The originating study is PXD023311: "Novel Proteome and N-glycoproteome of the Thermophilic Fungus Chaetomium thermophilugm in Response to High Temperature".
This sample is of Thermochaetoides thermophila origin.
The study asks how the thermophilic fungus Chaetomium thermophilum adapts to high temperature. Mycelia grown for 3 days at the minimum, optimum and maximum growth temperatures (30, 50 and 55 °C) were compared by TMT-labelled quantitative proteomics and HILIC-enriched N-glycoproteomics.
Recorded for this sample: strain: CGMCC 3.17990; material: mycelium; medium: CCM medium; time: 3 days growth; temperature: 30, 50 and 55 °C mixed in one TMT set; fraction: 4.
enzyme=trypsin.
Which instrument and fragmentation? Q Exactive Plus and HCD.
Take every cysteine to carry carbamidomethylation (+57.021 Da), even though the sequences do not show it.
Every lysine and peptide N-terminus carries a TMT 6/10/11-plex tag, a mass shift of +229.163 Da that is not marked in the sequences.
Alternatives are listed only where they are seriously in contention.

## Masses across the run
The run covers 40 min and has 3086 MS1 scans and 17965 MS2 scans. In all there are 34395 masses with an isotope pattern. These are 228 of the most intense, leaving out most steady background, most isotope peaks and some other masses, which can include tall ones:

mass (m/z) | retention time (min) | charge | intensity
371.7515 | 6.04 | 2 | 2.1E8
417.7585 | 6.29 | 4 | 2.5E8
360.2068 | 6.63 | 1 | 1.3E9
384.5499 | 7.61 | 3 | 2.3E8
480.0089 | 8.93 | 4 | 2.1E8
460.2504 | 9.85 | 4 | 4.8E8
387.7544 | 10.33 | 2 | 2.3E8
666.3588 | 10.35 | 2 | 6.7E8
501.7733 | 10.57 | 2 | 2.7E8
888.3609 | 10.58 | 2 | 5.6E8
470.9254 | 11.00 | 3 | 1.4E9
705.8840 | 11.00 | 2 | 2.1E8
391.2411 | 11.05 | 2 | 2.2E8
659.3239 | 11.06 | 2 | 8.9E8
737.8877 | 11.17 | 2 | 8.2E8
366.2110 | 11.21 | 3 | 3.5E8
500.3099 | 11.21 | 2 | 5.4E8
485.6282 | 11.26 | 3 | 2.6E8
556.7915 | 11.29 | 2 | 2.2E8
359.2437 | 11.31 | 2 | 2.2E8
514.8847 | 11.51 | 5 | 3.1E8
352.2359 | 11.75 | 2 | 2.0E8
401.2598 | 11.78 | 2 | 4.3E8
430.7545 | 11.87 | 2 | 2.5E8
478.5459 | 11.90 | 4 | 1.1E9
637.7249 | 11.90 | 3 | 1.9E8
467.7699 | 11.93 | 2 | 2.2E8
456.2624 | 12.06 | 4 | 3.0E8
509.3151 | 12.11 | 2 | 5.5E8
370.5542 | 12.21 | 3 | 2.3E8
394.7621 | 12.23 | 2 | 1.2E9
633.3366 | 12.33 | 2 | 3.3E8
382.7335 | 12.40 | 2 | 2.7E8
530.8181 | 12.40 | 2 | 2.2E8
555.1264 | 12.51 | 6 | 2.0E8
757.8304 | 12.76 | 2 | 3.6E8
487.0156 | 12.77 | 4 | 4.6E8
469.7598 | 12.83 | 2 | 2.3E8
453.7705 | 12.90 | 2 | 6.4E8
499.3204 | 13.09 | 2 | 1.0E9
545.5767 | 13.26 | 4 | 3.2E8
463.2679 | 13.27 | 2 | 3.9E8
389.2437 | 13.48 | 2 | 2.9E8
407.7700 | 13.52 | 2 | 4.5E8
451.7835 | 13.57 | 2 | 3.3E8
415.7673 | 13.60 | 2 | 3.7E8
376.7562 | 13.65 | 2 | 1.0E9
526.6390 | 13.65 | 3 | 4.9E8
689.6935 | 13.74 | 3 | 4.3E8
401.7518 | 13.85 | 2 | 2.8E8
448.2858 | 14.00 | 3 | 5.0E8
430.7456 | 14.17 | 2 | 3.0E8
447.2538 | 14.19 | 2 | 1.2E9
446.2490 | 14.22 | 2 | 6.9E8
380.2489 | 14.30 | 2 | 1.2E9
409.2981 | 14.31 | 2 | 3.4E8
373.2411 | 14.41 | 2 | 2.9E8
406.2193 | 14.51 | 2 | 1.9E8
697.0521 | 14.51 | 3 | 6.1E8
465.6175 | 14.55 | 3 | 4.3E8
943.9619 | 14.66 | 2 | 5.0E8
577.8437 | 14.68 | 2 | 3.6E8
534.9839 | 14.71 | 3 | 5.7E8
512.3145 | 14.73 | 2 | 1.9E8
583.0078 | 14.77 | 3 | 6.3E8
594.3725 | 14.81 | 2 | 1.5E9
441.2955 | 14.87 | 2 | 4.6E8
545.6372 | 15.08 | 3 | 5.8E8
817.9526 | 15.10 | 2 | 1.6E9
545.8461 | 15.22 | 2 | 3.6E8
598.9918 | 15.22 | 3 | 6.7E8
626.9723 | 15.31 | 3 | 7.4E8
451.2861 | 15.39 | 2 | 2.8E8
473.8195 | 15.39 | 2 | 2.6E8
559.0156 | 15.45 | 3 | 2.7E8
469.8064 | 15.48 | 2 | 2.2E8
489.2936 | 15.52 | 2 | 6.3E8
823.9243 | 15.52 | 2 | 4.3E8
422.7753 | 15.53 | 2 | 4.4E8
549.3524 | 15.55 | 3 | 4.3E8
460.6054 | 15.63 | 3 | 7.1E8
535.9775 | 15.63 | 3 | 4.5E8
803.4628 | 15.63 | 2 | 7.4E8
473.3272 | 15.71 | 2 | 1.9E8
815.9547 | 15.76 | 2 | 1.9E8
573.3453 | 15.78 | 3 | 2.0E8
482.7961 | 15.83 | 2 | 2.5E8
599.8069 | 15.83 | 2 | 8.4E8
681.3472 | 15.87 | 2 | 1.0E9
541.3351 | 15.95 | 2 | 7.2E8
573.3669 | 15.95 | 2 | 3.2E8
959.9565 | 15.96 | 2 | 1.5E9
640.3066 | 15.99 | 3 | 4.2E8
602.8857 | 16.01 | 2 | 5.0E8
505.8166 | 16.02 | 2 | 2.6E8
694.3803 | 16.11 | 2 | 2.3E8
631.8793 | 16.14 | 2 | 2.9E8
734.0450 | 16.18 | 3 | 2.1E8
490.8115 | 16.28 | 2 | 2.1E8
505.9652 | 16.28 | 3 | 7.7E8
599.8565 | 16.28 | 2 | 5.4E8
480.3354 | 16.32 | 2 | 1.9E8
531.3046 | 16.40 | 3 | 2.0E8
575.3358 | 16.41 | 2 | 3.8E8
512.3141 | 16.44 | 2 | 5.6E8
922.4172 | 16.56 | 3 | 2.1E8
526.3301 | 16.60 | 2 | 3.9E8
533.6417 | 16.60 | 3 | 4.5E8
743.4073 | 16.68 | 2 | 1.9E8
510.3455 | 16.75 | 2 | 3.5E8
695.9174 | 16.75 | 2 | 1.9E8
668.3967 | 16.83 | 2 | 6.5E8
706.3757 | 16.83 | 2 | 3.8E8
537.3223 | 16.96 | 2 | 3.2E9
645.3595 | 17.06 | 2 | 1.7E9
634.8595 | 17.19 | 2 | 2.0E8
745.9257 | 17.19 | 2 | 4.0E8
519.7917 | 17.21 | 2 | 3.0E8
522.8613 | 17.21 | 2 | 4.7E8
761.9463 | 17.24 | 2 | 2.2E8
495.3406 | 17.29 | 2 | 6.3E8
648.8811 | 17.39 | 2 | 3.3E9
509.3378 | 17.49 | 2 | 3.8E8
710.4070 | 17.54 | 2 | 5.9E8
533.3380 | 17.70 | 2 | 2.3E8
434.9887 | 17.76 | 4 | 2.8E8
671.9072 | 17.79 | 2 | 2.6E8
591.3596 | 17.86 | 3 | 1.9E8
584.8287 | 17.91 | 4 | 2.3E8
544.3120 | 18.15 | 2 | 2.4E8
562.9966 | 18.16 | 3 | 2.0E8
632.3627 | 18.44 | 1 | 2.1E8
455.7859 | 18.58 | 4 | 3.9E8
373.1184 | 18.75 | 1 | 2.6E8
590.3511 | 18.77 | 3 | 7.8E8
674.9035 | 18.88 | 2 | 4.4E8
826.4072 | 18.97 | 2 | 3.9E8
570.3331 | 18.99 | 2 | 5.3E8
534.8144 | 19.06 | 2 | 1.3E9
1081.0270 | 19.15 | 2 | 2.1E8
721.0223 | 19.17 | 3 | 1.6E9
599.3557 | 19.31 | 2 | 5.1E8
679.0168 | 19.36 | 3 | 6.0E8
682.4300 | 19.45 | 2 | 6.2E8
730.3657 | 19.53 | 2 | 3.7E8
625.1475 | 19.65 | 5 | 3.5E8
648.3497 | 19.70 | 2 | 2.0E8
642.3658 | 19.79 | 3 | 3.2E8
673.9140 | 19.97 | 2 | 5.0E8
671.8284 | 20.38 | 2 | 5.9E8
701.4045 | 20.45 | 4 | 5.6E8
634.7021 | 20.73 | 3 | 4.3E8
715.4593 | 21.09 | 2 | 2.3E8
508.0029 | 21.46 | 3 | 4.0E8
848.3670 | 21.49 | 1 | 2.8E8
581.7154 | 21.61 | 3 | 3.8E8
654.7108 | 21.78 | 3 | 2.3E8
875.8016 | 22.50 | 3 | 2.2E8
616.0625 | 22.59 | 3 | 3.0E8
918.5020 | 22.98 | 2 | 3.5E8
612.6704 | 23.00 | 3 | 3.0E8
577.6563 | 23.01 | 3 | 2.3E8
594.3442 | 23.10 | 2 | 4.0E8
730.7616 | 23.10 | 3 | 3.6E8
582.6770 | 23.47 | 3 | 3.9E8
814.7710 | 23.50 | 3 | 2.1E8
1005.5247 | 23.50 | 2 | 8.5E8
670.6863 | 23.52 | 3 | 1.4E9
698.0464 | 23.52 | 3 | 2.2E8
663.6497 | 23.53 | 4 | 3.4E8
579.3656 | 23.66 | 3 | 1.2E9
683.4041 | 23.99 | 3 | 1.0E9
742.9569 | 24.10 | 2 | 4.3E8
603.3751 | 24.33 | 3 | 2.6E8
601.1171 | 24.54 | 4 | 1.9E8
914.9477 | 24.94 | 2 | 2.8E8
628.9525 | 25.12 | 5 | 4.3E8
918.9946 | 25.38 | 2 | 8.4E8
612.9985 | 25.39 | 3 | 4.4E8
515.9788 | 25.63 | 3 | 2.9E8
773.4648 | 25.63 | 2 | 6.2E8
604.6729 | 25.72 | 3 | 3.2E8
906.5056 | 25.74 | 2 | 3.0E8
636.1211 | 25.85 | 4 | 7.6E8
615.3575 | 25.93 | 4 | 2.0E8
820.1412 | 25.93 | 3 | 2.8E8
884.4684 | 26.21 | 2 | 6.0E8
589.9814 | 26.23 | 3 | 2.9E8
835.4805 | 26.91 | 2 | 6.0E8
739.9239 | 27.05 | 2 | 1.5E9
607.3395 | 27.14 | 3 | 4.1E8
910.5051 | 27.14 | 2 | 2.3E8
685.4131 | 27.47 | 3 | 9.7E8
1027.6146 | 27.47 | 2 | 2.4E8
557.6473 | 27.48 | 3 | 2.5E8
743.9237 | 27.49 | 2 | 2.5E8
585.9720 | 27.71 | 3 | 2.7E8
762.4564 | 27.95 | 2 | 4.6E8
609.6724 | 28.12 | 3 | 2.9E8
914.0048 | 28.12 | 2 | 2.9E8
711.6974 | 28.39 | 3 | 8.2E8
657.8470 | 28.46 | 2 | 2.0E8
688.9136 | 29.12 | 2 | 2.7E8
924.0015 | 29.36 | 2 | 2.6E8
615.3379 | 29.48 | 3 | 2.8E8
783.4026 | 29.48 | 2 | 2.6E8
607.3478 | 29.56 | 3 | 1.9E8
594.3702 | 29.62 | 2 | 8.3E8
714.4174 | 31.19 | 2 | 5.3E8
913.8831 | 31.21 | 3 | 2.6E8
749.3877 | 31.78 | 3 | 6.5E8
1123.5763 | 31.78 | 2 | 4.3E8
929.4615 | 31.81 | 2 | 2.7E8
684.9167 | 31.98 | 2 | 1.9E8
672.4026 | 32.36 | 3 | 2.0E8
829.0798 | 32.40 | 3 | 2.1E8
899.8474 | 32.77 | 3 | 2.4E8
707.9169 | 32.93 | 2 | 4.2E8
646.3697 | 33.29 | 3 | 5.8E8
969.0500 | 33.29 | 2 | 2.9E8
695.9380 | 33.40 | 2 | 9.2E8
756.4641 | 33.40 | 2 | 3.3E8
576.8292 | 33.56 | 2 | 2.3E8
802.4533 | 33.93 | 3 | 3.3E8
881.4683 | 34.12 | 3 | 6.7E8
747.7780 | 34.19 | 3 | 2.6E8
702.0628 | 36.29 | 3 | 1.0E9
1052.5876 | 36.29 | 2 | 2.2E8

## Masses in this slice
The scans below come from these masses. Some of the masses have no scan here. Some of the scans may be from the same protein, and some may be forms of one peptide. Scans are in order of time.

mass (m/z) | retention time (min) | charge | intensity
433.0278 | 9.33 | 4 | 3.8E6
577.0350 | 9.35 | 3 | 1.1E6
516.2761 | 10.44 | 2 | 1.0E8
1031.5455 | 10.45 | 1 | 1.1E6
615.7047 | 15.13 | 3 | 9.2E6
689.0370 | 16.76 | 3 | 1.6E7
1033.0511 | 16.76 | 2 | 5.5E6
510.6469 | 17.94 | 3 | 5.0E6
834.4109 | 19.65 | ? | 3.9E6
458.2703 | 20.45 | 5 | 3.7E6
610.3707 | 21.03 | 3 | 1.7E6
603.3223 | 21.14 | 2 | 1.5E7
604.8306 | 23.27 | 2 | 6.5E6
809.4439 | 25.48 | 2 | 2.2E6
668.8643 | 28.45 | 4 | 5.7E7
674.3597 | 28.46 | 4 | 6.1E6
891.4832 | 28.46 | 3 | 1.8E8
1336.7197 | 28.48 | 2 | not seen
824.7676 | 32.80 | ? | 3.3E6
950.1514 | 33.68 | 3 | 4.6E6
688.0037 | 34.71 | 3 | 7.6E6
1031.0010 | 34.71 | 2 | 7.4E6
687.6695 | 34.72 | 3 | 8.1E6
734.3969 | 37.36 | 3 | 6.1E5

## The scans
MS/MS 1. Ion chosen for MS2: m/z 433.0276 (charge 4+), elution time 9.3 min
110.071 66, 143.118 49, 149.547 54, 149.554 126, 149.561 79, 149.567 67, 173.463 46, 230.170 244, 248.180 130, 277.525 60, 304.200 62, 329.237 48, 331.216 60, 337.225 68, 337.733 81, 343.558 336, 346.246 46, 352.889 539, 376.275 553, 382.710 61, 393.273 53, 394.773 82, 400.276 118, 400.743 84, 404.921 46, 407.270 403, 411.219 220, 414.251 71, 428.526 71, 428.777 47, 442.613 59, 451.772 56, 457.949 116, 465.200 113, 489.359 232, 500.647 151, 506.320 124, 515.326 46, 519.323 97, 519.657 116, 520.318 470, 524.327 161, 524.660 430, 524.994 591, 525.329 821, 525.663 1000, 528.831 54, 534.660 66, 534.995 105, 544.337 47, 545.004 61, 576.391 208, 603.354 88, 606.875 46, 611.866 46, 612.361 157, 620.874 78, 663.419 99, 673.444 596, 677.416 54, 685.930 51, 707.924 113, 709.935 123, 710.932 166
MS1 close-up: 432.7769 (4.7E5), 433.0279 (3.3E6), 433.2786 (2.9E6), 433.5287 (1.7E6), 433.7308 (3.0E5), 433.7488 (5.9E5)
Peak identities: 230.170 (cleaved tag) | 277.525 (b3^3) | 337.225 (y4^2) | 337.733 (b2^2) | 352.889 (b5^3) | 376.275 (y1) | 407.270 (b3-NH3^2) | 414.251 (b7^3) | 428.526 (precursor-H2O^4) | 428.777 (precursor-H2O^4 iso1) | 489.359 (y2) | 519.323 (y7-H2O^2) | 520.318 (b5-NH3^2) | 528.831 (b5^2) | 576.391 (y3) | 611.866 (b7-H2O^2) | 612.361 (b7-NH3^2) | 620.874 (b7^2) | 673.444 (y4) | 677.416 (b8^2)
Best match: SKRPEPSIK
Confidence in the match: 99%
From: Putative transcription factor involved in RNA polymerase II transcription regulation (CTHT_0004120, G0RZT5, Chaetomium thermophilum)

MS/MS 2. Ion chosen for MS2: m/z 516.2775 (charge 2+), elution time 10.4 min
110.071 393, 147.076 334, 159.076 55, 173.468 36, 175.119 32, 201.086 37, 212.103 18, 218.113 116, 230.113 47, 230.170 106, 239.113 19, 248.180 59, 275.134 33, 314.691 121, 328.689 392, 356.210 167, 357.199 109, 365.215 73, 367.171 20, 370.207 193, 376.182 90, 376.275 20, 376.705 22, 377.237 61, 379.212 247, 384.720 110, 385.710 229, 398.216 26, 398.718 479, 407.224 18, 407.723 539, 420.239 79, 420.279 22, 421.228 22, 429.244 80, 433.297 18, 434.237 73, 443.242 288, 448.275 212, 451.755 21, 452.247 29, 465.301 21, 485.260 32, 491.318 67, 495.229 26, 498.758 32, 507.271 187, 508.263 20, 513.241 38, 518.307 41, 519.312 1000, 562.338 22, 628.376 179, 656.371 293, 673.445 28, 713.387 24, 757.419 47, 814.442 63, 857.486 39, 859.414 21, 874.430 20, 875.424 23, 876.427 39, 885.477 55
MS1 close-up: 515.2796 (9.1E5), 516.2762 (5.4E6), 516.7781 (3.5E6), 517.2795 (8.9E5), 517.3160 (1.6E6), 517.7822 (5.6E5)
Peak identities: 110.071 (imm H) | 147.076 (y1) | 159.076 (internal TG) | 201.086 (y2-NH3) | 212.103 (internal TGA-H2O) | 218.113 (y2) | 230.113 (internal TGA) | 230.170 (cleaved tag) | 239.113 (internal HT) | 275.134 (y3) | 328.689 (b4^2) | 367.171 (internal AHTG) | 370.207 (b5-H2O^2) | 376.182 (y4) | 377.237 (b1) | 379.212 (b5^2) | 398.718 (b6-H2O^2) | 407.723 (b6^2) | 420.279 (a2) | 434.237 (b7-H2O^2) | 443.242 (b7^2) | 448.275 (b2) | 491.318 (a3) | 495.229 (y5-H2O) | 507.271 (precursor-H2O^2) | 513.241 (y5) | 519.312 (b3) | 628.376 (a4) | 656.371 (b4) | 757.419 (b5) | 814.442 (b6) | 857.486 (a7) | 885.477 (b7)
Best match: FAAHTGAQ
Confidence in the match: 99%
From: Small ribosomal subunit protein uS2 (RPS0, G0RYF9, Chaetomium thermophilum)

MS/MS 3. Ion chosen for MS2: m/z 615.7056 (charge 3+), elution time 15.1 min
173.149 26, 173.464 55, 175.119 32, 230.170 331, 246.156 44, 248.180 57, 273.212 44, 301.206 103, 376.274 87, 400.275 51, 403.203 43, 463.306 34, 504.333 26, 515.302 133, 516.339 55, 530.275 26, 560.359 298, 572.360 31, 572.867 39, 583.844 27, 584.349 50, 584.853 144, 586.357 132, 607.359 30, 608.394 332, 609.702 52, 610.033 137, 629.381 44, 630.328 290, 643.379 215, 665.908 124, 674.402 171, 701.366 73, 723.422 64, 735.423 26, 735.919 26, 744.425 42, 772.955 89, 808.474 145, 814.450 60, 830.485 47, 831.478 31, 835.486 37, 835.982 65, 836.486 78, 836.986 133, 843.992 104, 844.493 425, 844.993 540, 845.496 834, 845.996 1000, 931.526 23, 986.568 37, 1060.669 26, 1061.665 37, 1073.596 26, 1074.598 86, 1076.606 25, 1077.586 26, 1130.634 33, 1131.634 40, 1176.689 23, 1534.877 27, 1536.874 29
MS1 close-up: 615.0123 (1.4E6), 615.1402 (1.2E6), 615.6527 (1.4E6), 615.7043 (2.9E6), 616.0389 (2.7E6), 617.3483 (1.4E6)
Peak identities: 230.170 (cleaved tag) | 273.212 (a1) | 301.206 (b1) | 376.274 (y1) | 400.275 (b2) | 463.306 (y2) | 515.302 (b3) | 516.339 (y5^2) | 560.359 (y3) | 586.357 (b7^2) | 608.394 (y7^2) | 609.702 (precursor-H2O^3) | 610.033 (precursor-NH3^3) | 630.328 (b4) | 643.379 (b8^2) | 665.908 (y8^2) | 674.402 (y4) | 701.366 (b5) | 723.422 (y9^2) | 735.423 (b10^2) | 735.919 (b10^2 iso1) | 772.955 (y10^2) | 814.450 (b6)
Best match: AVDDALKNPSK
Confidence in the match: 99%
From: Putative transcription factor involved in RNA polymerase II transcription regulation (CTHT_0004120, G0RZT5, Chaetomium thermophilum)

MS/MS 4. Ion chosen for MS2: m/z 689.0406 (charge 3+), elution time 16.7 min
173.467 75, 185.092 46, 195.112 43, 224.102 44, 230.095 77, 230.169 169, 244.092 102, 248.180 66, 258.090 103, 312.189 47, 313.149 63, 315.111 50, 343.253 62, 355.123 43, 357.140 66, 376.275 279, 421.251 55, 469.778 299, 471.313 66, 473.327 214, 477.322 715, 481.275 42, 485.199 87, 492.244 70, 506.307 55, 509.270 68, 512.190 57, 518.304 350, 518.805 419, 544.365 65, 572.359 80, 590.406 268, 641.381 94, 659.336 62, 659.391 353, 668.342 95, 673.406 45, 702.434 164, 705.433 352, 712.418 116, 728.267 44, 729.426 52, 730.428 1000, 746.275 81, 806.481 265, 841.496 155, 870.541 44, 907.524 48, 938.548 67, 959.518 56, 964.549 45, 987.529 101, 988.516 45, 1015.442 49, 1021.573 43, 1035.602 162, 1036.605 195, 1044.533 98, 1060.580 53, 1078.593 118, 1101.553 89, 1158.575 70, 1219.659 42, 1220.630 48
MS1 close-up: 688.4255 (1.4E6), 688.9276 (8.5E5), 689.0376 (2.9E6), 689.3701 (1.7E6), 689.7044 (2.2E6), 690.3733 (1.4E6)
Peak identities: 230.095 (internal PC-CO) | 230.169 (cleaved tag) | 258.090 (internal PC) | 315.111 (internal PCG) | 343.253 (b1) | 376.275 (y1) | 471.313 (b2) | 477.322 (y2) | 544.365 (a3) | 572.359 (b3) | 590.406 (y3) | 641.381 (b4-H2O) | 659.336 (y11-H2O^2) | 659.391 (b4) | 668.342 (y11^2) | 702.434 (a5) | 705.433 (y4) | 712.418 (b5-H2O) | 730.428 (b5) | 806.481 (y5) | 907.524 (y6) | 964.549 (y7) | 1021.573 (y8) | 1044.533 (b8) | 1060.580 (y9-H2O) | 1078.593 (y9) | 1101.553 (b9) | 1158.575 (b10)
Best match: LQTSAPCGGGTTDITK
Confidence in the match: 90%
From: Copper acquisition factor BIM1-like domain-containing protein (CTHT_0039950, G0S8Q3, Chaetomium thermophilum)

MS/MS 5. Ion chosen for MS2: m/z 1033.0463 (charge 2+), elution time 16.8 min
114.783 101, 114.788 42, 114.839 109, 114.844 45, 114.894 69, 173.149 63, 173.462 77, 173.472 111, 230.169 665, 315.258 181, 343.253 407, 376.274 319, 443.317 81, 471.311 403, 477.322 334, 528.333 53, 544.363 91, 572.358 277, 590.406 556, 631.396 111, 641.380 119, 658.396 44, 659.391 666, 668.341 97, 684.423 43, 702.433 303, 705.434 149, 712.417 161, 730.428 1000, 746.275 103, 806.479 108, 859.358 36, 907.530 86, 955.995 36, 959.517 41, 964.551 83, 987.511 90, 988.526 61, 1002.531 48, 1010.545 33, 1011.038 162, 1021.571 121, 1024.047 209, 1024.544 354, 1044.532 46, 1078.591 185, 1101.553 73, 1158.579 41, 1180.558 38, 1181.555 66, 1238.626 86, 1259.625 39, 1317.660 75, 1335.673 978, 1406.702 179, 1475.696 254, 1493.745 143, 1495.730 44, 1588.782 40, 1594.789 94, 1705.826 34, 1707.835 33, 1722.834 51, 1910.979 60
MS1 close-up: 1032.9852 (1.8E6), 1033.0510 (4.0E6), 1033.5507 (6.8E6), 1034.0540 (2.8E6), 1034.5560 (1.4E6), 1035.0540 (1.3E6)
Same neutral mass as scan 4, at another charge and at about the same time. Shared peaks include scan 4's y3, y4, y5, y6, y7, y8, y9 and y11^2.
Peak identities: 230.169 (cleaved tag) | 315.258 (a1) | 343.253 (b1) | 376.274 (y1) | 443.317 (a2) | 471.311 (b2) | 477.322 (y2) | 544.363 (a3) | 572.358 (b3) | 590.406 (y3) | 631.396 (a4) | 641.380 (b4-H2O) | 659.391 (b4) | 668.341 (y11^2) | 702.433 (a5) | 705.434 (y4) | 712.417 (b5-H2O) | 730.428 (b5) | 806.479 (y5) | 907.530 (y6) | 959.517 (a7) | 964.551 (y7) | 987.511 (b7) | 1021.571 (y8) | 1024.047 (precursor-H2O^2) | 1024.544 (precursor-NH3^2) | 1044.532 (b8) | 1078.591 (y9) | 1101.553 (b9) | 1158.579 (b10) | 1238.626 (y10) | 1259.625 (b11) | 1317.660 (y11-H2O) | 1335.673 (y11) | 1406.702 (y12) | 1475.696 (b13) | 1493.745 (y13) | 1588.782 (b14) | 1594.789 (y14) | 1705.826 (y15-NH3) | 1722.834 (y15)
Best match: LQTSAPCGGGTTDITK
Confidence in the match: 90%
From: Copper acquisition factor BIM1-like domain-containing protein (CTHT_0039950, G0S8Q3, Chaetomium thermophilum)

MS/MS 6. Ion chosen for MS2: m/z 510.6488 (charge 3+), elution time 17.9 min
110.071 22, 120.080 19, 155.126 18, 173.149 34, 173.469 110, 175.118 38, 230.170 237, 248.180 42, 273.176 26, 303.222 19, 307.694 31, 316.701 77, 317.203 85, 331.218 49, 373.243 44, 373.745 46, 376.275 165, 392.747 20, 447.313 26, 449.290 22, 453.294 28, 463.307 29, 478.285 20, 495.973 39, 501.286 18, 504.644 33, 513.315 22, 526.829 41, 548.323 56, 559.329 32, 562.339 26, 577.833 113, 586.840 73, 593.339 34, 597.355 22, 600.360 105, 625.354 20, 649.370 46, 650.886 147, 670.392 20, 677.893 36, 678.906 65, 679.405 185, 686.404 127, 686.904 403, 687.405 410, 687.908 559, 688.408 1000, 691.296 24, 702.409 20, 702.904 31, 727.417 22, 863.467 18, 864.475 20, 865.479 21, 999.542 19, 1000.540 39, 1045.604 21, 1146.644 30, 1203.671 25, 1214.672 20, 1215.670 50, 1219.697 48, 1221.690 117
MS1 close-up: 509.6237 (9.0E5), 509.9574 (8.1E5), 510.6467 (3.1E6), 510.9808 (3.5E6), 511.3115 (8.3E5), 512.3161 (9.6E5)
Peak identities: 120.080 (imm F) | 230.170 (cleaved tag) | 303.222 (a1) | 331.218 (b1) | 376.275 (y1) | 453.294 (y4^2) | 478.285 (b2) | 504.644 (precursor-H2O^3) | 526.829 (y5^2) | 548.323 (y3) | 577.833 (b6^2) | 597.355 (a3) | 600.360 (y6^2) | 625.354 (b3)
Best match: TFFKGDK
Confidence in the match: 75%
From: Eukaryotic translation initiation factor 2A (CTHT_0017410, G0S2J1, Chaetomium thermophilum), if the peptide is right

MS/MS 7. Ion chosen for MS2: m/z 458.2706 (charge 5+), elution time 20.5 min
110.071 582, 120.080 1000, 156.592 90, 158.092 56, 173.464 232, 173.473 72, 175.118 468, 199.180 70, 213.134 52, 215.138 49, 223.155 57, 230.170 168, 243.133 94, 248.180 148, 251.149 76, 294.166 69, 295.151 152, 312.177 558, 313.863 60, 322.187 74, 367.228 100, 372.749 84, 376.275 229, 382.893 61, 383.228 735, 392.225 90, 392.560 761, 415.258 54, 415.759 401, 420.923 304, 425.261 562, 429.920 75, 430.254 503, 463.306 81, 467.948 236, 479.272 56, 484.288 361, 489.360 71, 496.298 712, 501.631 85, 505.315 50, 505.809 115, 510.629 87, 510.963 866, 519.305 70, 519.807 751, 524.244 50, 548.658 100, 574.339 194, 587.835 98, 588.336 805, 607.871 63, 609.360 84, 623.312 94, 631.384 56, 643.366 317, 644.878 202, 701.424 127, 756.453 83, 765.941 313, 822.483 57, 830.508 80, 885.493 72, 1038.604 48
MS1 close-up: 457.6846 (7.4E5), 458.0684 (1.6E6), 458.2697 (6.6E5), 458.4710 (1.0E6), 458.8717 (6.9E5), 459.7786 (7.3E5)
Peak identities: 110.071 (imm H) | 120.080 (imm F) | 156.592 (y2^2) | 158.092 (y1-NH3) | 175.118 (y1) | 213.134 (y3^2) | 215.138 (internal LE-CO) | 223.155 (internal HL-CO) | 230.170 (cleaved tag) | 243.133 (internal LE) | 251.149 (internal HL) | 294.166 (y2-H2O) | 295.151 (y2-NH3) | 312.177 (y2) | 322.187 (y5^2) | 392.560 (b6^3) | 415.759 (b3^2) | 425.261 (y3) | 430.254 (b7^3) | 467.948 (b8^3) | 479.272 (y4-NH3) | 484.288 (b4^2) | 496.298 (y4) | 510.963 (b9^3) | 519.807 (b5^2) | 548.658 (b10^3) | 588.336 (b6^2) | 643.366 (y5) | 644.878 (b7^2) | 701.424 (b8^2) | 756.453 (y6) | 765.941 (b9^2) | 822.483 (b10^2) | 830.508 (b3) | 885.493 (y7) | 1038.604 (b5)
Best match: KQDHAHLLELFAIHR isolated at M+1
Confidence in the match: 99%
From: Uncharacterized protein (CTHT_0058820, G0SCY5, Chaetomium thermophilum)

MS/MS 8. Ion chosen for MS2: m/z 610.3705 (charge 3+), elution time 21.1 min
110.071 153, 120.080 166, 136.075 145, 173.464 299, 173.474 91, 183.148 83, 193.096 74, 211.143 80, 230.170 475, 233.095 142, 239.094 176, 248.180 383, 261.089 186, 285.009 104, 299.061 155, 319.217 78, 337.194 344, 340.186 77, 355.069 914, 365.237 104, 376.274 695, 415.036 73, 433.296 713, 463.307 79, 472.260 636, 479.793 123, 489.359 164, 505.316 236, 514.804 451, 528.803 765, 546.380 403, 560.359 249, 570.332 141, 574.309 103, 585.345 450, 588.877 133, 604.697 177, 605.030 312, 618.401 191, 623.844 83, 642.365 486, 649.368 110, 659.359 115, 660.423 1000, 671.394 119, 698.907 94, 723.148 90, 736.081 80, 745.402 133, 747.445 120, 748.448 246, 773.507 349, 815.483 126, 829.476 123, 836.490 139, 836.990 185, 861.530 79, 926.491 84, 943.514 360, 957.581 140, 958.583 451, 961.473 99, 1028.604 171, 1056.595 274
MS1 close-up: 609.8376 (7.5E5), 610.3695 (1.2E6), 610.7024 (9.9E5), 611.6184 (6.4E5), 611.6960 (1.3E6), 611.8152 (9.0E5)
Peak identities: 230.170 (cleaved tag) | 337.194 (b4^2) | 376.274 (y1) | 433.296 (y2) | 472.260 (b7^2) | 528.803 (b8^2) | 546.380 (y3) | 585.345 (b9^2) | 604.697 (precursor-NH3^3) | 605.030 (precursor-NH3^3 iso1) | 642.365 (b10^2) | 660.423 (y4) | 698.907 (b11^2) | 773.507 (y5) | 829.476 (b6) | 926.491 (b7-NH3) | 943.514 (b7) | 1028.604 (a8) | 1056.595 (b8)
Best match: TRADGVNIINLGK
Confidence in the match: 99%
From: Small ribosomal subunit protein uS2 (RPS0, G0RYF9, Chaetomium thermophilum)

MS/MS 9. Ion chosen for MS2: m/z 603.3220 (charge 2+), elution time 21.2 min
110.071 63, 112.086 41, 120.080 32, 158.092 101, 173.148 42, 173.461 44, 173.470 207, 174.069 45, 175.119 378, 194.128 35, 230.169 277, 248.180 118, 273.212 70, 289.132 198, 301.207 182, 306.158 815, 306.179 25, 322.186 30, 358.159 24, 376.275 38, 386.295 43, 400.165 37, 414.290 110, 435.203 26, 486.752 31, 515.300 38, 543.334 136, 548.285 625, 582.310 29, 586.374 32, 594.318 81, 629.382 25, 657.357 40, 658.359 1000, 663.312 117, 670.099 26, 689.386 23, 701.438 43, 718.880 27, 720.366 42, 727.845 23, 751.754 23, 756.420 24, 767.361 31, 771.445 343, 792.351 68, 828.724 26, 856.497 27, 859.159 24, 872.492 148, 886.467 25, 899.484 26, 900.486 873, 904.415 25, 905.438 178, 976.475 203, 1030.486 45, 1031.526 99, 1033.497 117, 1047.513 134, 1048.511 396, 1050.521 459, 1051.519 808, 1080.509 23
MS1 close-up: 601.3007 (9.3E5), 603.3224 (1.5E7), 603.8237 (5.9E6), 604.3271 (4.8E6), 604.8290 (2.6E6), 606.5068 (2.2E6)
Peak identities: 112.086 (imm R-NH3) | 158.092 (y1-NH3) | 175.119 (y1) | 230.169 (cleaved tag) | 273.212 (a1) | 289.132 (y2-NH3) | 301.207 (b1) | 306.158 (y2) | 358.159 (internal IED) | 386.295 (a2) | 414.290 (b2) | 435.203 (y3) | 543.334 (b3) | 548.285 (y4) | 594.318 (precursor-H2O^2) | 658.359 (b4) | 663.312 (y5) | 771.445 (b5) | 792.351 (y6) | 872.492 (a6) | 900.486 (b6) | 905.438 (y7) | 1031.526 (b7)
Best match: AIEDLEMR
Confidence in the match: 99%
From: Eukaryotic translation initiation factor 2A (CTHT_0017410, G0S2J1, Chaetomium thermophilum)

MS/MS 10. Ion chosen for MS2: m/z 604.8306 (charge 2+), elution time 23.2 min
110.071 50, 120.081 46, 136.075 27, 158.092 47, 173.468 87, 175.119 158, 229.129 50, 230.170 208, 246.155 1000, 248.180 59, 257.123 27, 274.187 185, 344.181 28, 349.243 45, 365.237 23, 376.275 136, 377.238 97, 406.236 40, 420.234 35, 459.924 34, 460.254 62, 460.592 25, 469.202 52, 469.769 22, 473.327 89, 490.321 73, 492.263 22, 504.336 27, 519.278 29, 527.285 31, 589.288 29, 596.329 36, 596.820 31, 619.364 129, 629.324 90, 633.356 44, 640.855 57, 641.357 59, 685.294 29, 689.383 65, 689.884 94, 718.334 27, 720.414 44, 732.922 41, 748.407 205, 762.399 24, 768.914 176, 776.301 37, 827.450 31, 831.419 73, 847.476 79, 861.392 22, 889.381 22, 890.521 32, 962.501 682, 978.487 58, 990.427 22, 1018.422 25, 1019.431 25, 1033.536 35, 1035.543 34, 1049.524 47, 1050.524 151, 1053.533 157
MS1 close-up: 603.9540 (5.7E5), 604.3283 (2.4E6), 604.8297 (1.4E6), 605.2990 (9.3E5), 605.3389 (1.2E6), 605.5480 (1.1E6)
Peak identities: 120.081 (imm F) | 158.092 (y1-NH3) | 175.119 (y1) | 229.129 (y2-NH3) | 230.170 (cleaved tag) | 246.155 (y2) | 349.243 (a1) | 377.238 (b1) | 460.254 (y4) | 490.321 (b2) | 589.288 (y5) | 619.364 (b3) | 718.334 (y6) | 720.414 (a4) | 748.407 (b4) | 831.419 (y7) | 847.476 (b5) | 962.501 (b6) | 1033.536 (b7)
Best match: FLEEVDAR isolated at M+1
Confidence in the match: 99%
From: DUF1749-domain-containing protein (CTHT_0024570, G0S5F0, Chaetomium thermophilum)

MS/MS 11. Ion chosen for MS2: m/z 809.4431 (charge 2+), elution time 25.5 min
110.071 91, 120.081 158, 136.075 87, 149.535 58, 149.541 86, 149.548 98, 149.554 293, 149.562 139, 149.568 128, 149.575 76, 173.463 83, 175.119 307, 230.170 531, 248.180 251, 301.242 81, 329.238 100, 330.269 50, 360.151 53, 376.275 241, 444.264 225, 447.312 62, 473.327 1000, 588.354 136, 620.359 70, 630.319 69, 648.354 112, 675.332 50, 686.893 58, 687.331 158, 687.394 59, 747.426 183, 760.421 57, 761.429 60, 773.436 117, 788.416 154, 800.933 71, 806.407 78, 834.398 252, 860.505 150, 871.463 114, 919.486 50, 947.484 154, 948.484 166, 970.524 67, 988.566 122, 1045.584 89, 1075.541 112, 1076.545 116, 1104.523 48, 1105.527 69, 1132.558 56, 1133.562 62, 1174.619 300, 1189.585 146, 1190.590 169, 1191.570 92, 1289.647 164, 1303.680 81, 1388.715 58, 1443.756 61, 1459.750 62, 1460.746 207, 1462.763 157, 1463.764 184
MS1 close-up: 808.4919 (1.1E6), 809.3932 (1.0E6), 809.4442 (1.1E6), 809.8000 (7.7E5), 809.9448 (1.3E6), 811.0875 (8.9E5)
Peak identities: 120.081 (imm F) | 175.119 (y1) | 230.170 (cleaved tag) | 301.242 (a1) | 329.238 (b1) | 360.151 (y3-NH3) | 444.264 (b2) | 620.359 (a4) | 630.319 (y6) | 648.354 (b4) | 747.426 (b5) | 800.933 (precursor-NH3^2) | 860.505 (b6) | 871.463 (y8) | 970.524 (y9) | 988.566 (b7) | 1045.584 (b8) | 1174.619 (y11) | 1289.647 (y12) | 1443.756 (b12)
Best match: VDGFVLQGPVSDR
Confidence in the match: 99%
From: DUF1749-domain-containing protein (CTHT_0024570, G0S5F0, Chaetomium thermophilum)

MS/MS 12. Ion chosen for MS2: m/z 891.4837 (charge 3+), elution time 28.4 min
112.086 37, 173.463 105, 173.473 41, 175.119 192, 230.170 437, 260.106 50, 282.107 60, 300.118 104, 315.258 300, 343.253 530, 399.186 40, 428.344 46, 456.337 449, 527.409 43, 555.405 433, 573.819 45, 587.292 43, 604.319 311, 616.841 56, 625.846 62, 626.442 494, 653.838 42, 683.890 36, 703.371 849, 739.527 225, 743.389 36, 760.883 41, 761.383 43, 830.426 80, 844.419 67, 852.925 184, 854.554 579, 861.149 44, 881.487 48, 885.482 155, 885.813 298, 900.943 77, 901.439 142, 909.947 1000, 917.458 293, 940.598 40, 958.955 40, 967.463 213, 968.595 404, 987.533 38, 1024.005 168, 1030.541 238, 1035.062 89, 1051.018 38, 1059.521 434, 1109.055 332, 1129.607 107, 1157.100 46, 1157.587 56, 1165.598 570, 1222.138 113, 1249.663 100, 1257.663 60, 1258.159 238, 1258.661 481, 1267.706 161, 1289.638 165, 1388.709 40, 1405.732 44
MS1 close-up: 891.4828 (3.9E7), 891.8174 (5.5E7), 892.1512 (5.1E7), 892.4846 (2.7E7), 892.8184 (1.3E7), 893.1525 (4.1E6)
Peak identities: 112.086 (imm R-NH3) | 175.119 (y1) | 230.170 (cleaved tag) | 260.106 (internal VC) | 282.107 (internal PSD-H2O) | 300.118 (internal PSD) | 315.258 (a1) | 343.253 (b1) | 399.186 (internal PSDV) | 428.344 (a2) | 456.337 (b2) | 527.409 (a3) | 555.405 (b3) | 573.819 (y10^2) | 587.292 (y5-NH3) | 604.319 (y5) | 626.442 (b4) | 653.838 (y11^2) | 703.371 (y12^2) | 739.527 (b5) | 743.389 (y6-NH3) | 760.883 (y13^2) | 761.383 (y13^2 iso1) | 830.426 (y7-NH3) | 844.419 (y15-NH3^2) | 852.925 (y15^2) | 854.554 (b6) | 885.482 (precursor-H2O^3) | 885.813 (precursor-NH3^3) | 900.943 (y16-H2O^2) | 901.439 (y16-NH3^2) | 909.947 (y16^2) | 917.458 (y8-NH3) | 940.598 (a7) | 958.955 (y17-NH3^2) | 967.463 (y17^2) | 968.595 (b7) | 1024.005 (y18^2) | 1030.541 (y9-NH3) | 1035.062 (b17^2) | 1059.521 (y19^2) | 1109.055 (y20^2) | 1129.607 (y10-NH3) | 1165.598 (y21^2) | 1249.663 (b21^2) | 1267.706 (b10) | 1289.638 (y11-NH3) | 1388.709 (y12-NH3) | 1405.732 (y12)
Best match: IIVAIDNPSDVCVISSRPFGQR
Confidence in the match: 99%
From: Small ribosomal subunit protein uS2 (RPS0, G0RYF9, Chaetomium thermophilum)

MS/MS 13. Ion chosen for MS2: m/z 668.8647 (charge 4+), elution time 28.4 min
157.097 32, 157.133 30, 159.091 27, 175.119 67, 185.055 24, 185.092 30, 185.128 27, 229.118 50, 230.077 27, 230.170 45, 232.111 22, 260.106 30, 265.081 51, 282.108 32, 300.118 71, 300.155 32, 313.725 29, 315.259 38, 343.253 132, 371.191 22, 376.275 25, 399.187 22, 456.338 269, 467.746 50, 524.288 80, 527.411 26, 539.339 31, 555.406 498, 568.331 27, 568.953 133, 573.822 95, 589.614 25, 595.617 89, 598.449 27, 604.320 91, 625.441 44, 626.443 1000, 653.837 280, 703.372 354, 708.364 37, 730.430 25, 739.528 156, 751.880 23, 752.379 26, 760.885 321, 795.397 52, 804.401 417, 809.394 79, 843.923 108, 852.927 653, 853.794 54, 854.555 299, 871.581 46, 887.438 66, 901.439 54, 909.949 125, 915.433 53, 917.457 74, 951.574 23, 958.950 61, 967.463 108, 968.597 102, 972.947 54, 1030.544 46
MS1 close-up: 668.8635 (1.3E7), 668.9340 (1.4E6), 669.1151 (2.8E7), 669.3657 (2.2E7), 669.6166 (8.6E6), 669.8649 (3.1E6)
Same neutral mass as scan 12, at another charge and at about the same time. Recurring here: that scan's y5, y10^2, y11^2, y12^2, y13^2, y15^2, y16^2 and y17^2.
Peak identities: 157.097 (internal PS-CO) | 157.133 (internal AI-CO) | 175.119 (y1) | 185.092 (internal PS) | 185.128 (internal AI) | 229.118 (internal ID) | 230.077 (internal DN) | 230.170 (cleaved tag) | 232.111 (internal VC-CO) | 260.106 (internal VC) | 282.108 (internal PSD-H2O) | 300.118 (internal PSD) | 300.155 (internal AID) | 315.259 (a1) | 343.253 (b1) | 399.187 (internal PSDV) | 456.338 (b2) | 467.746 (y8^2) | 524.288 (y9^2) | 527.411 (a3) | 555.406 (b3) | 568.953 (y15^3) | 573.822 (y10^2) | 598.449 (a4) | 604.320 (y5) | 626.443 (b4) | 653.837 (y11^2) | 703.372 (y12^2) | 739.528 (b5) | 751.880 (y13-H2O^2) | 752.379 (y13-NH3^2) | 760.885 (y13^2) | 795.397 (y14-H2O^2) | 804.401 (y14^2) | 843.923 (y15-H2O^2) | 852.927 (y15^2) | 854.555 (b6) | 901.439 (y16-NH3^2) | 909.949 (y16^2) | 917.457 (y8-NH3) | 951.574 (b7-NH3) | 958.950 (y17-NH3^2) | 967.463 (y17^2) | 968.597 (b7) | 1030.544 (y9-NH3)
Best match: IIVAIDNPSDVCVISSRPFGQR
Confidence in the match: 99%
From: Small ribosomal subunit protein uS2 (RPS0, G0RYF9, Chaetomium thermophilum)

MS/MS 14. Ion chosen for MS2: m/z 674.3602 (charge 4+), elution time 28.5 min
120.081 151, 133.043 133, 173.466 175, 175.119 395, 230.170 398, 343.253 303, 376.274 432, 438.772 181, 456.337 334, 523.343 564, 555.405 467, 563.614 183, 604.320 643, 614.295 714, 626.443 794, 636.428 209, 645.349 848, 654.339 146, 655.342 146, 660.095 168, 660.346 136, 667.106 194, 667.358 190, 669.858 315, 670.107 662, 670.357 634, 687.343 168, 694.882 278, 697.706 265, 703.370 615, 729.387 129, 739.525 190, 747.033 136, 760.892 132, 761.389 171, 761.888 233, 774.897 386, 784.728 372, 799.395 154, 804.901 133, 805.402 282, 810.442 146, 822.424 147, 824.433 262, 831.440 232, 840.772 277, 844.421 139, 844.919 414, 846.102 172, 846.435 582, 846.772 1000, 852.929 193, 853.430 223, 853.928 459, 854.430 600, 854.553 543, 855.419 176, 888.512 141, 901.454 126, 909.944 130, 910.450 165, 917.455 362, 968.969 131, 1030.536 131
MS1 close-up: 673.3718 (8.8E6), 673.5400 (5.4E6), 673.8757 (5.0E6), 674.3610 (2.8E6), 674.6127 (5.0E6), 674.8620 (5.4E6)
Compared with scan 13, this peptide measures about 21.98 Da heavier. The peaks in common include that scan's b3, b4, b5, y1, y5, y12^2, y15^2 and y16^2.
Peak identities: 120.081 (imm F) | 133.043 (imm C(cam)) | 175.119 (y1) | 230.170 (cleaved tag) | 343.253 (b1) | 456.337 (b2) | 555.405 (b3) | 604.320 (y5) | 626.443 (b4) | 669.858 (precursor-H2O^4) | 670.107 (precursor-NH3^4) | 670.357 (precursor-NH3^4 iso1) | 703.370 (y12^2) | 739.525 (b5) | 747.033 (y20^3) | 784.728 (y21^3) | 844.421 (y15-NH3^2) | 852.929 (y15^2) | 853.430 (y15^2 iso1) | 909.944 (y16^2) | 910.450 (y16^2 iso1) | 917.455 (y8-NH3) | 1030.536 (y9-NH3)
Best match: IIVAIDNPSDVCVISSRPFGQR with a sodium ion in place of a proton (+21.982 Da); the site is not settled
Confidence in the match: 90%
From: Small ribosomal subunit protein uS2 (RPS0, G0RYF9, Chaetomium thermophilum)

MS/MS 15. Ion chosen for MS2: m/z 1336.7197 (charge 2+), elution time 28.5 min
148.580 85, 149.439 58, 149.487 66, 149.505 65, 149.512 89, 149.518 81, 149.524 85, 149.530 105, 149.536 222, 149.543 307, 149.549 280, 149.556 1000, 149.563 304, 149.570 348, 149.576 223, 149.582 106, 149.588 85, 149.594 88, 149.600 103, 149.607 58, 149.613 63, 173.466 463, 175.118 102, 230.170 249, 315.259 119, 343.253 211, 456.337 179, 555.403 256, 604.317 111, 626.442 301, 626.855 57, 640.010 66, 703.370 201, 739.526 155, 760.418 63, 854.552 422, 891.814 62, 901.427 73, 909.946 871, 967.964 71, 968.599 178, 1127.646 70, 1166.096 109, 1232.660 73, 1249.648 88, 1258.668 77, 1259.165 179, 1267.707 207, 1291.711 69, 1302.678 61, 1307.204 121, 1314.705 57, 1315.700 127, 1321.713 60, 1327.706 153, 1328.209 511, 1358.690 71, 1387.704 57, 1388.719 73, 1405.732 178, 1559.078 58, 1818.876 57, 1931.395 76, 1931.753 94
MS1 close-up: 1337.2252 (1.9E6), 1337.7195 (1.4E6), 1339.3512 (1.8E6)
Same neutral mass as scan 12, at another charge and at about the same time. Shared peaks include scan 12's b6, b7, b10, y1, y5, y12, y12^2 and y16^2.
Peak identities: 175.118 (y1) | 230.170 (cleaved tag) | 315.259 (a1) | 343.253 (b1) | 456.337 (b2) | 555.403 (b3) | 604.317 (y5) | 626.442 (b4) | 703.370 (y12^2) | 739.526 (b5) | 760.418 (y6) | 854.552 (b6) | 901.427 (y16-NH3^2) | 909.946 (y16^2) | 968.599 (b7) | 1267.707 (b10) | 1327.706 (precursor-H2O^2) | 1328.209 (precursor-NH3^2) | 1405.732 (y12) | 1818.876 (y16)
Best match: IIVAIDNPSDVCVISSRPFGQR
Confidence in the match: 99%
From: Small ribosomal subunit protein uS2 (RPS0, G0RYF9, Chaetomium thermophilum)

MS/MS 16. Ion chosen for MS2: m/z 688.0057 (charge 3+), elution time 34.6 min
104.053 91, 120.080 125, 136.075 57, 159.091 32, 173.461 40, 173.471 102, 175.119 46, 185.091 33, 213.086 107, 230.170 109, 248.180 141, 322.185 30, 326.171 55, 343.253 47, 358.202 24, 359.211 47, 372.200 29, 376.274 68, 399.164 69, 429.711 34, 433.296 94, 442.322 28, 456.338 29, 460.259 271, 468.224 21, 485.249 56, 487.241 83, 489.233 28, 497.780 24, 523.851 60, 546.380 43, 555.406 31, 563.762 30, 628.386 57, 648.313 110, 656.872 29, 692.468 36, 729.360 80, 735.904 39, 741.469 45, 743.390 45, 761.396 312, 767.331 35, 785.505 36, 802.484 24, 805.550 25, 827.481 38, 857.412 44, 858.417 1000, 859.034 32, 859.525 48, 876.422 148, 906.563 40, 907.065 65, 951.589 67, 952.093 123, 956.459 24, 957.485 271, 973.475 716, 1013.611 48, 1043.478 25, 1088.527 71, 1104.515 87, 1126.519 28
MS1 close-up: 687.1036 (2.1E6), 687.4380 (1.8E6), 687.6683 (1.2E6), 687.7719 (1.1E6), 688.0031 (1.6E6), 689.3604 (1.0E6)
Peak identities: 104.053 (imm M) | 120.080 (imm F) | 136.075 (imm Y) | 159.091 (imm W) | 175.119 (y1) | 185.091 (internal PD-CO) | 213.086 (internal PD) | 230.170 (cleaved tag) | 326.171 (internal PDL) | 359.211 (b1) | 399.164 (internal PWD) | 429.711 (y6-H2O^2) | 460.259 (b2) | 468.224 (y3-NH3) | 485.249 (y3) | 487.241 (y7^2) | 489.233 (internal PDLY) | 648.313 (y4) | 743.390 (b4) | 761.396 (y5) | 858.417 (b5) | 876.422 (y6) | 957.485 (b6) | 973.475 (y7) | 1088.527 (b7) | 1104.515 (y8)
Best match: ETPWDVMPDLYFYR isolated at M+1
Confidence in the match: 99%
From: Small ribosomal subunit protein uS2 (RPS0, G0RYF9, Chaetomium thermophilum)

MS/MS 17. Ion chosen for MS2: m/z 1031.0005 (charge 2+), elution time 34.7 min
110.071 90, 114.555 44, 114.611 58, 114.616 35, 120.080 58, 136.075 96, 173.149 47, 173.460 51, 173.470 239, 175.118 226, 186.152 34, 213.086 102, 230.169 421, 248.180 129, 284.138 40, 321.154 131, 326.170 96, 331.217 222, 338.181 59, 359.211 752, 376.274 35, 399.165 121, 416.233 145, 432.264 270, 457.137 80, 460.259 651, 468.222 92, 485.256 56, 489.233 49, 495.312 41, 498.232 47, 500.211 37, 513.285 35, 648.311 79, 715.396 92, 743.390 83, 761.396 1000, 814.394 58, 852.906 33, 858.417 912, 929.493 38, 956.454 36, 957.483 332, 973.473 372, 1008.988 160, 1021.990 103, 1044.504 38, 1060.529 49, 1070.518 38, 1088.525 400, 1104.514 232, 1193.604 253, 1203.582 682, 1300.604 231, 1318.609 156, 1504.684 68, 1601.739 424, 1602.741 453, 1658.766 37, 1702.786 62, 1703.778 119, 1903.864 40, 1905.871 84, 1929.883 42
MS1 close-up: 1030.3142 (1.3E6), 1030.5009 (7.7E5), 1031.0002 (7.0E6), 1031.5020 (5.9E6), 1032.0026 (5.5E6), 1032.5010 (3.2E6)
Peak identities: 120.080 (imm F) | 136.075 (imm Y) | 175.118 (y1) | 213.086 (internal PD) | 230.169 (cleaved tag) | 284.138 (internal PW) | 321.154 (y2-NH3) | 326.170 (internal PDL) | 331.217 (a1) | 338.181 (y2) | 359.211 (b1) | 399.165 (internal PWD) | 432.264 (a2) | 460.259 (b2) | 468.222 (y3-NH3) | 489.233 (internal PDLY) | 498.232 (internal PWDV) | 500.211 (internal TPWD) | 648.311 (y4) | 715.396 (a4) | 743.390 (b4) | 761.396 (y5) | 858.417 (b5) | 929.493 (a6) | 956.454 (y7-NH3) | 957.483 (b6) | 973.473 (y7) | 1021.990 (precursor-H2O^2) | 1060.529 (a7) | 1070.518 (b7-H2O) | 1088.525 (b7) | 1104.514 (y8) | 1203.582 (y9) | 1300.604 (b9) | 1318.609 (y10) | 1504.684 (y11) | 1601.739 (y12) | 1602.741 (y12 iso1) | 1702.786 (y13) | 1703.778 (y13 iso1)
Best match: ETPWDVMPDLYFYR
Confidence in the match: 99%
From: Small ribosomal subunit protein uS2 (RPS0, G0RYF9, Chaetomium thermophilum)

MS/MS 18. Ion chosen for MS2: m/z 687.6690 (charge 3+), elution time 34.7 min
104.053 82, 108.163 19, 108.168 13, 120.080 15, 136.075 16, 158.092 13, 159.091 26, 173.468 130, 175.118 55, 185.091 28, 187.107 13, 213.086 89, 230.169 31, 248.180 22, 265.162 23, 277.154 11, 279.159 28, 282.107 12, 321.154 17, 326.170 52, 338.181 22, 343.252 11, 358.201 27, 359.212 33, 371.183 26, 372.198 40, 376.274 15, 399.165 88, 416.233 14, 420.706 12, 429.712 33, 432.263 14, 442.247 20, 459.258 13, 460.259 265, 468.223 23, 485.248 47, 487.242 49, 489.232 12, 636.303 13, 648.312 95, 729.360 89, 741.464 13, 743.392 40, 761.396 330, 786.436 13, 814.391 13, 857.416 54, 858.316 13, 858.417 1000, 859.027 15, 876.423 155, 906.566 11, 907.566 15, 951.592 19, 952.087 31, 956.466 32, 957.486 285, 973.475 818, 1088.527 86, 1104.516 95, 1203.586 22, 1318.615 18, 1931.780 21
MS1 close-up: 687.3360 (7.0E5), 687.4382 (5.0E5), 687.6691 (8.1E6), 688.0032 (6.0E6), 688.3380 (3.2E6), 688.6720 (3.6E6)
The same neutral mass as scan 17, in a different charge state and at about the same time. Shared peaks include that scan's y1, y2, y4, y5, y7, y8, y9 and y10.
Peak identities: 104.053 (imm M) | 120.080 (imm F) | 136.075 (imm Y) | 158.092 (y1-NH3) | 159.091 (imm W) | 175.118 (y1) | 185.091 (internal PD-CO) | 213.086 (internal PD) | 230.169 (cleaved tag) | 277.154 (internal LY) | 321.154 (y2-NH3) | 326.170 (internal PDL) | 338.181 (y2) | 359.212 (b1) | 399.165 (internal PWD) | 429.712 (y6-H2O^2) | 432.263 (a2) | 442.247 (b2-H2O) | 460.259 (b2) | 468.223 (y3-NH3) | 485.248 (y3) | 487.242 (y7^2) | 489.232 (internal PDLY) | 636.303 (internal PDLYF) | 648.312 (y4) | 743.392 (b4) | 761.396 (y5) | 858.417 (b5) | 876.423 (y6) | 957.486 (b6) | 973.475 (y7) | 1088.527 (b7) | 1104.516 (y8) | 1203.586 (y9) | 1318.615 (y10)
Best match: ETPWDVMPDLYFYR
Confidence in the match: 99%
From: Small ribosomal subunit protein uS2 (RPS0, G0RYF9, Chaetomium thermophilum)

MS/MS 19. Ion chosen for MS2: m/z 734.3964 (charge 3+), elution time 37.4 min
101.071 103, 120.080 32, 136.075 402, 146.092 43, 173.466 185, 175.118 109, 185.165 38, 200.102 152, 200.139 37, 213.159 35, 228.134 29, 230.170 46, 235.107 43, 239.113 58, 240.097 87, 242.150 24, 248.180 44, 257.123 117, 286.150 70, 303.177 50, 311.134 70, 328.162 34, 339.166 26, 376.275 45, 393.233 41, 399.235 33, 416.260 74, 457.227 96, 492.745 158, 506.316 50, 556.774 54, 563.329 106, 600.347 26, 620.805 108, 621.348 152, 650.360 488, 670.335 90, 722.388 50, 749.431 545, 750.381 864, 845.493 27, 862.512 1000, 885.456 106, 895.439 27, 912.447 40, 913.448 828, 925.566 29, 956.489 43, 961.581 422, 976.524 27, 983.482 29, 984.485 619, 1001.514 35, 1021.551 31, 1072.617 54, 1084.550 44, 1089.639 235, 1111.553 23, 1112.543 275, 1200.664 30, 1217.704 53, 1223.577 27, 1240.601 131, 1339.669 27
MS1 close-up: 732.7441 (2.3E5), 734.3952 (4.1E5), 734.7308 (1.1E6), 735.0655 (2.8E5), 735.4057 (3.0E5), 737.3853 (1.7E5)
Peak identities: 101.071 (imm Q) | 120.080 (imm F) | 136.075 (imm Y) | 175.118 (y1) | 185.165 (internal VL-CO) | 200.102 (internal AQ) | 200.139 (internal QV-CO) | 213.159 (internal VL) | 228.134 (internal QV) | 230.170 (cleaved tag) | 235.107 (internal YA) | 242.150 (internal LQ) | 257.123 (internal QQ) | 286.150 (y2-NH3) | 303.177 (y2) | 328.162 (internal AQQ) | 393.233 (b1) | 399.235 (y3-NH3) | 416.260 (y3) | 506.316 (b2) | 563.329 (y4) | 600.347 (y10-H2O^2) | 621.348 (b3) | 650.360 (y5) | 722.388 (a4) | 749.431 (y6) | 750.381 (b4) | 845.493 (y7-NH3) | 862.512 (y7) | 885.456 (a5) | 895.439 (b5-H2O) | 913.448 (b5) | 956.489 (a6) | 961.581 (y8) | 984.485 (b6) | 1072.617 (y9-NH3) | 1084.550 (a7) | 1089.639 (y9) | 1112.543 (b7) | 1200.664 (y10-NH3) | 1217.704 (y10) | 1223.577 (b8-NH3) | 1240.601 (b8) | 1339.669 (b9)
Best match: YLDEYAQQVLVSFLQR
Confidence in the match: 99%
From: Uncharacterized protein (CTHT_0058820, G0SCY5, Chaetomium thermophilum)

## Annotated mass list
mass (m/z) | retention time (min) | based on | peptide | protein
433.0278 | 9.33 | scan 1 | SKRPEPSIK | Putative transcription factor involved in RNA polymerase II transcription regulation (G0RZT5)
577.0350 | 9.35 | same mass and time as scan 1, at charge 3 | SKRPEPSIK | Putative transcription factor involved in RNA polymerase II transcription regulation (G0RZT5)
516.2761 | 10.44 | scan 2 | FAAHTGAQ | RPS0
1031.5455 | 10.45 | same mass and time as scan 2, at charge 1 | FAAHTGAQ | RPS0
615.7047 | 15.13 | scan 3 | AVDDALKNPSK | Putative transcription factor involved in RNA polymerase II transcription regulation (G0RZT5)
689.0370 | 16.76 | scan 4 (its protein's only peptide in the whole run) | LQTSAPCGGGTTDITK | Copper acquisition factor BIM1-like domain-containing protein (G0S8Q3) (rests on one peptide)
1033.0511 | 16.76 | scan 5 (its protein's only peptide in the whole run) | LQTSAPCGGGTTDITK | Copper acquisition factor BIM1-like domain-containing protein (G0S8Q3) (rests on one peptide)
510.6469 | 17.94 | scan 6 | TFFKGDK (uncertain) | Eukaryotic translation initiation factor 2A (G0S2J1), if the peptide is right
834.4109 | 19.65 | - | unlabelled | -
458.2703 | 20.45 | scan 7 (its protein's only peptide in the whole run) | KQDHAHLLELFAIHR isolated at M+1 | Uncharacterized protein (G0SCY5) (rests on one peptide)
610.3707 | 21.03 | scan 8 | TRADGVNIINLGK | RPS0
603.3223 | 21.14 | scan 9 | AIEDLEMR | Eukaryotic translation initiation factor 2A (G0S2J1)
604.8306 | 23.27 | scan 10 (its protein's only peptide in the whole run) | FLEEVDAR isolated at M+1 | DUF1749-domain-containing protein (G0S5F0) (rests on one peptide)
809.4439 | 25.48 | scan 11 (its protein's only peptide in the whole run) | VDGFVLQGPVSDR | DUF1749-domain-containing protein (G0S5F0) (rests on one peptide)
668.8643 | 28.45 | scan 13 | IIVAIDNPSDVCVISSRPFGQR | RPS0
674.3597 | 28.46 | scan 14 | IIVAIDNPSDVCVISSRPFGQR + a sodium ion in place of a proton (+21.982 Da) (site open) | RPS0
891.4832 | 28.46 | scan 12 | IIVAIDNPSDVCVISSRPFGQR | RPS0
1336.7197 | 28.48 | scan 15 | IIVAIDNPSDVCVISSRPFGQR | RPS0
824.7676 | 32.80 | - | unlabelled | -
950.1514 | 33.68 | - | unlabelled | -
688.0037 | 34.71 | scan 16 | ETPWDVMPDLYFYR isolated at M+1 | RPS0
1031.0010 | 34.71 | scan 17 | ETPWDVMPDLYFYR | RPS0
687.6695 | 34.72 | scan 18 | ETPWDVMPDLYFYR | RPS0
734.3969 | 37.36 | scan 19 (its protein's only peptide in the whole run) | YLDEYAQQVLVSFLQR | Uncharacterized protein (G0SCY5) (rests on one peptide)

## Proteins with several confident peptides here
- Scans 1 and 3: 2 peptides of Putative transcription factor involved in RNA polymerase II transcription regulation (CTHT_0004120, G0RZT5, Chaetomium thermophilum). These scans cover residues 162-172 and 297-305 of its 437 residues.
- Scans 2, 8, 12, 13, 14, 15, 16, 17 and 18: 4 peptides of Small ribosomal subunit protein uS2 (RPS0, G0RYF9, Chaetomium thermophilum). These scans cover residues 43-55, 66-87, 92-99 and 195-208 of its 285 residues.
- Scans 7 and 19: 2 peptides of Uncharacterized protein (CTHT_0058820, G0SCY5, Chaetomium thermophilum). These scans cover residues 443-458 and 700-714 of its 842 residues.
- Scans 10 and 11: 2 peptides of DUF1749-domain-containing protein (CTHT_0024570, G0S5F0, Chaetomium thermophilum). These scans cover residues 162-174 and 321-328 of its 329 residues.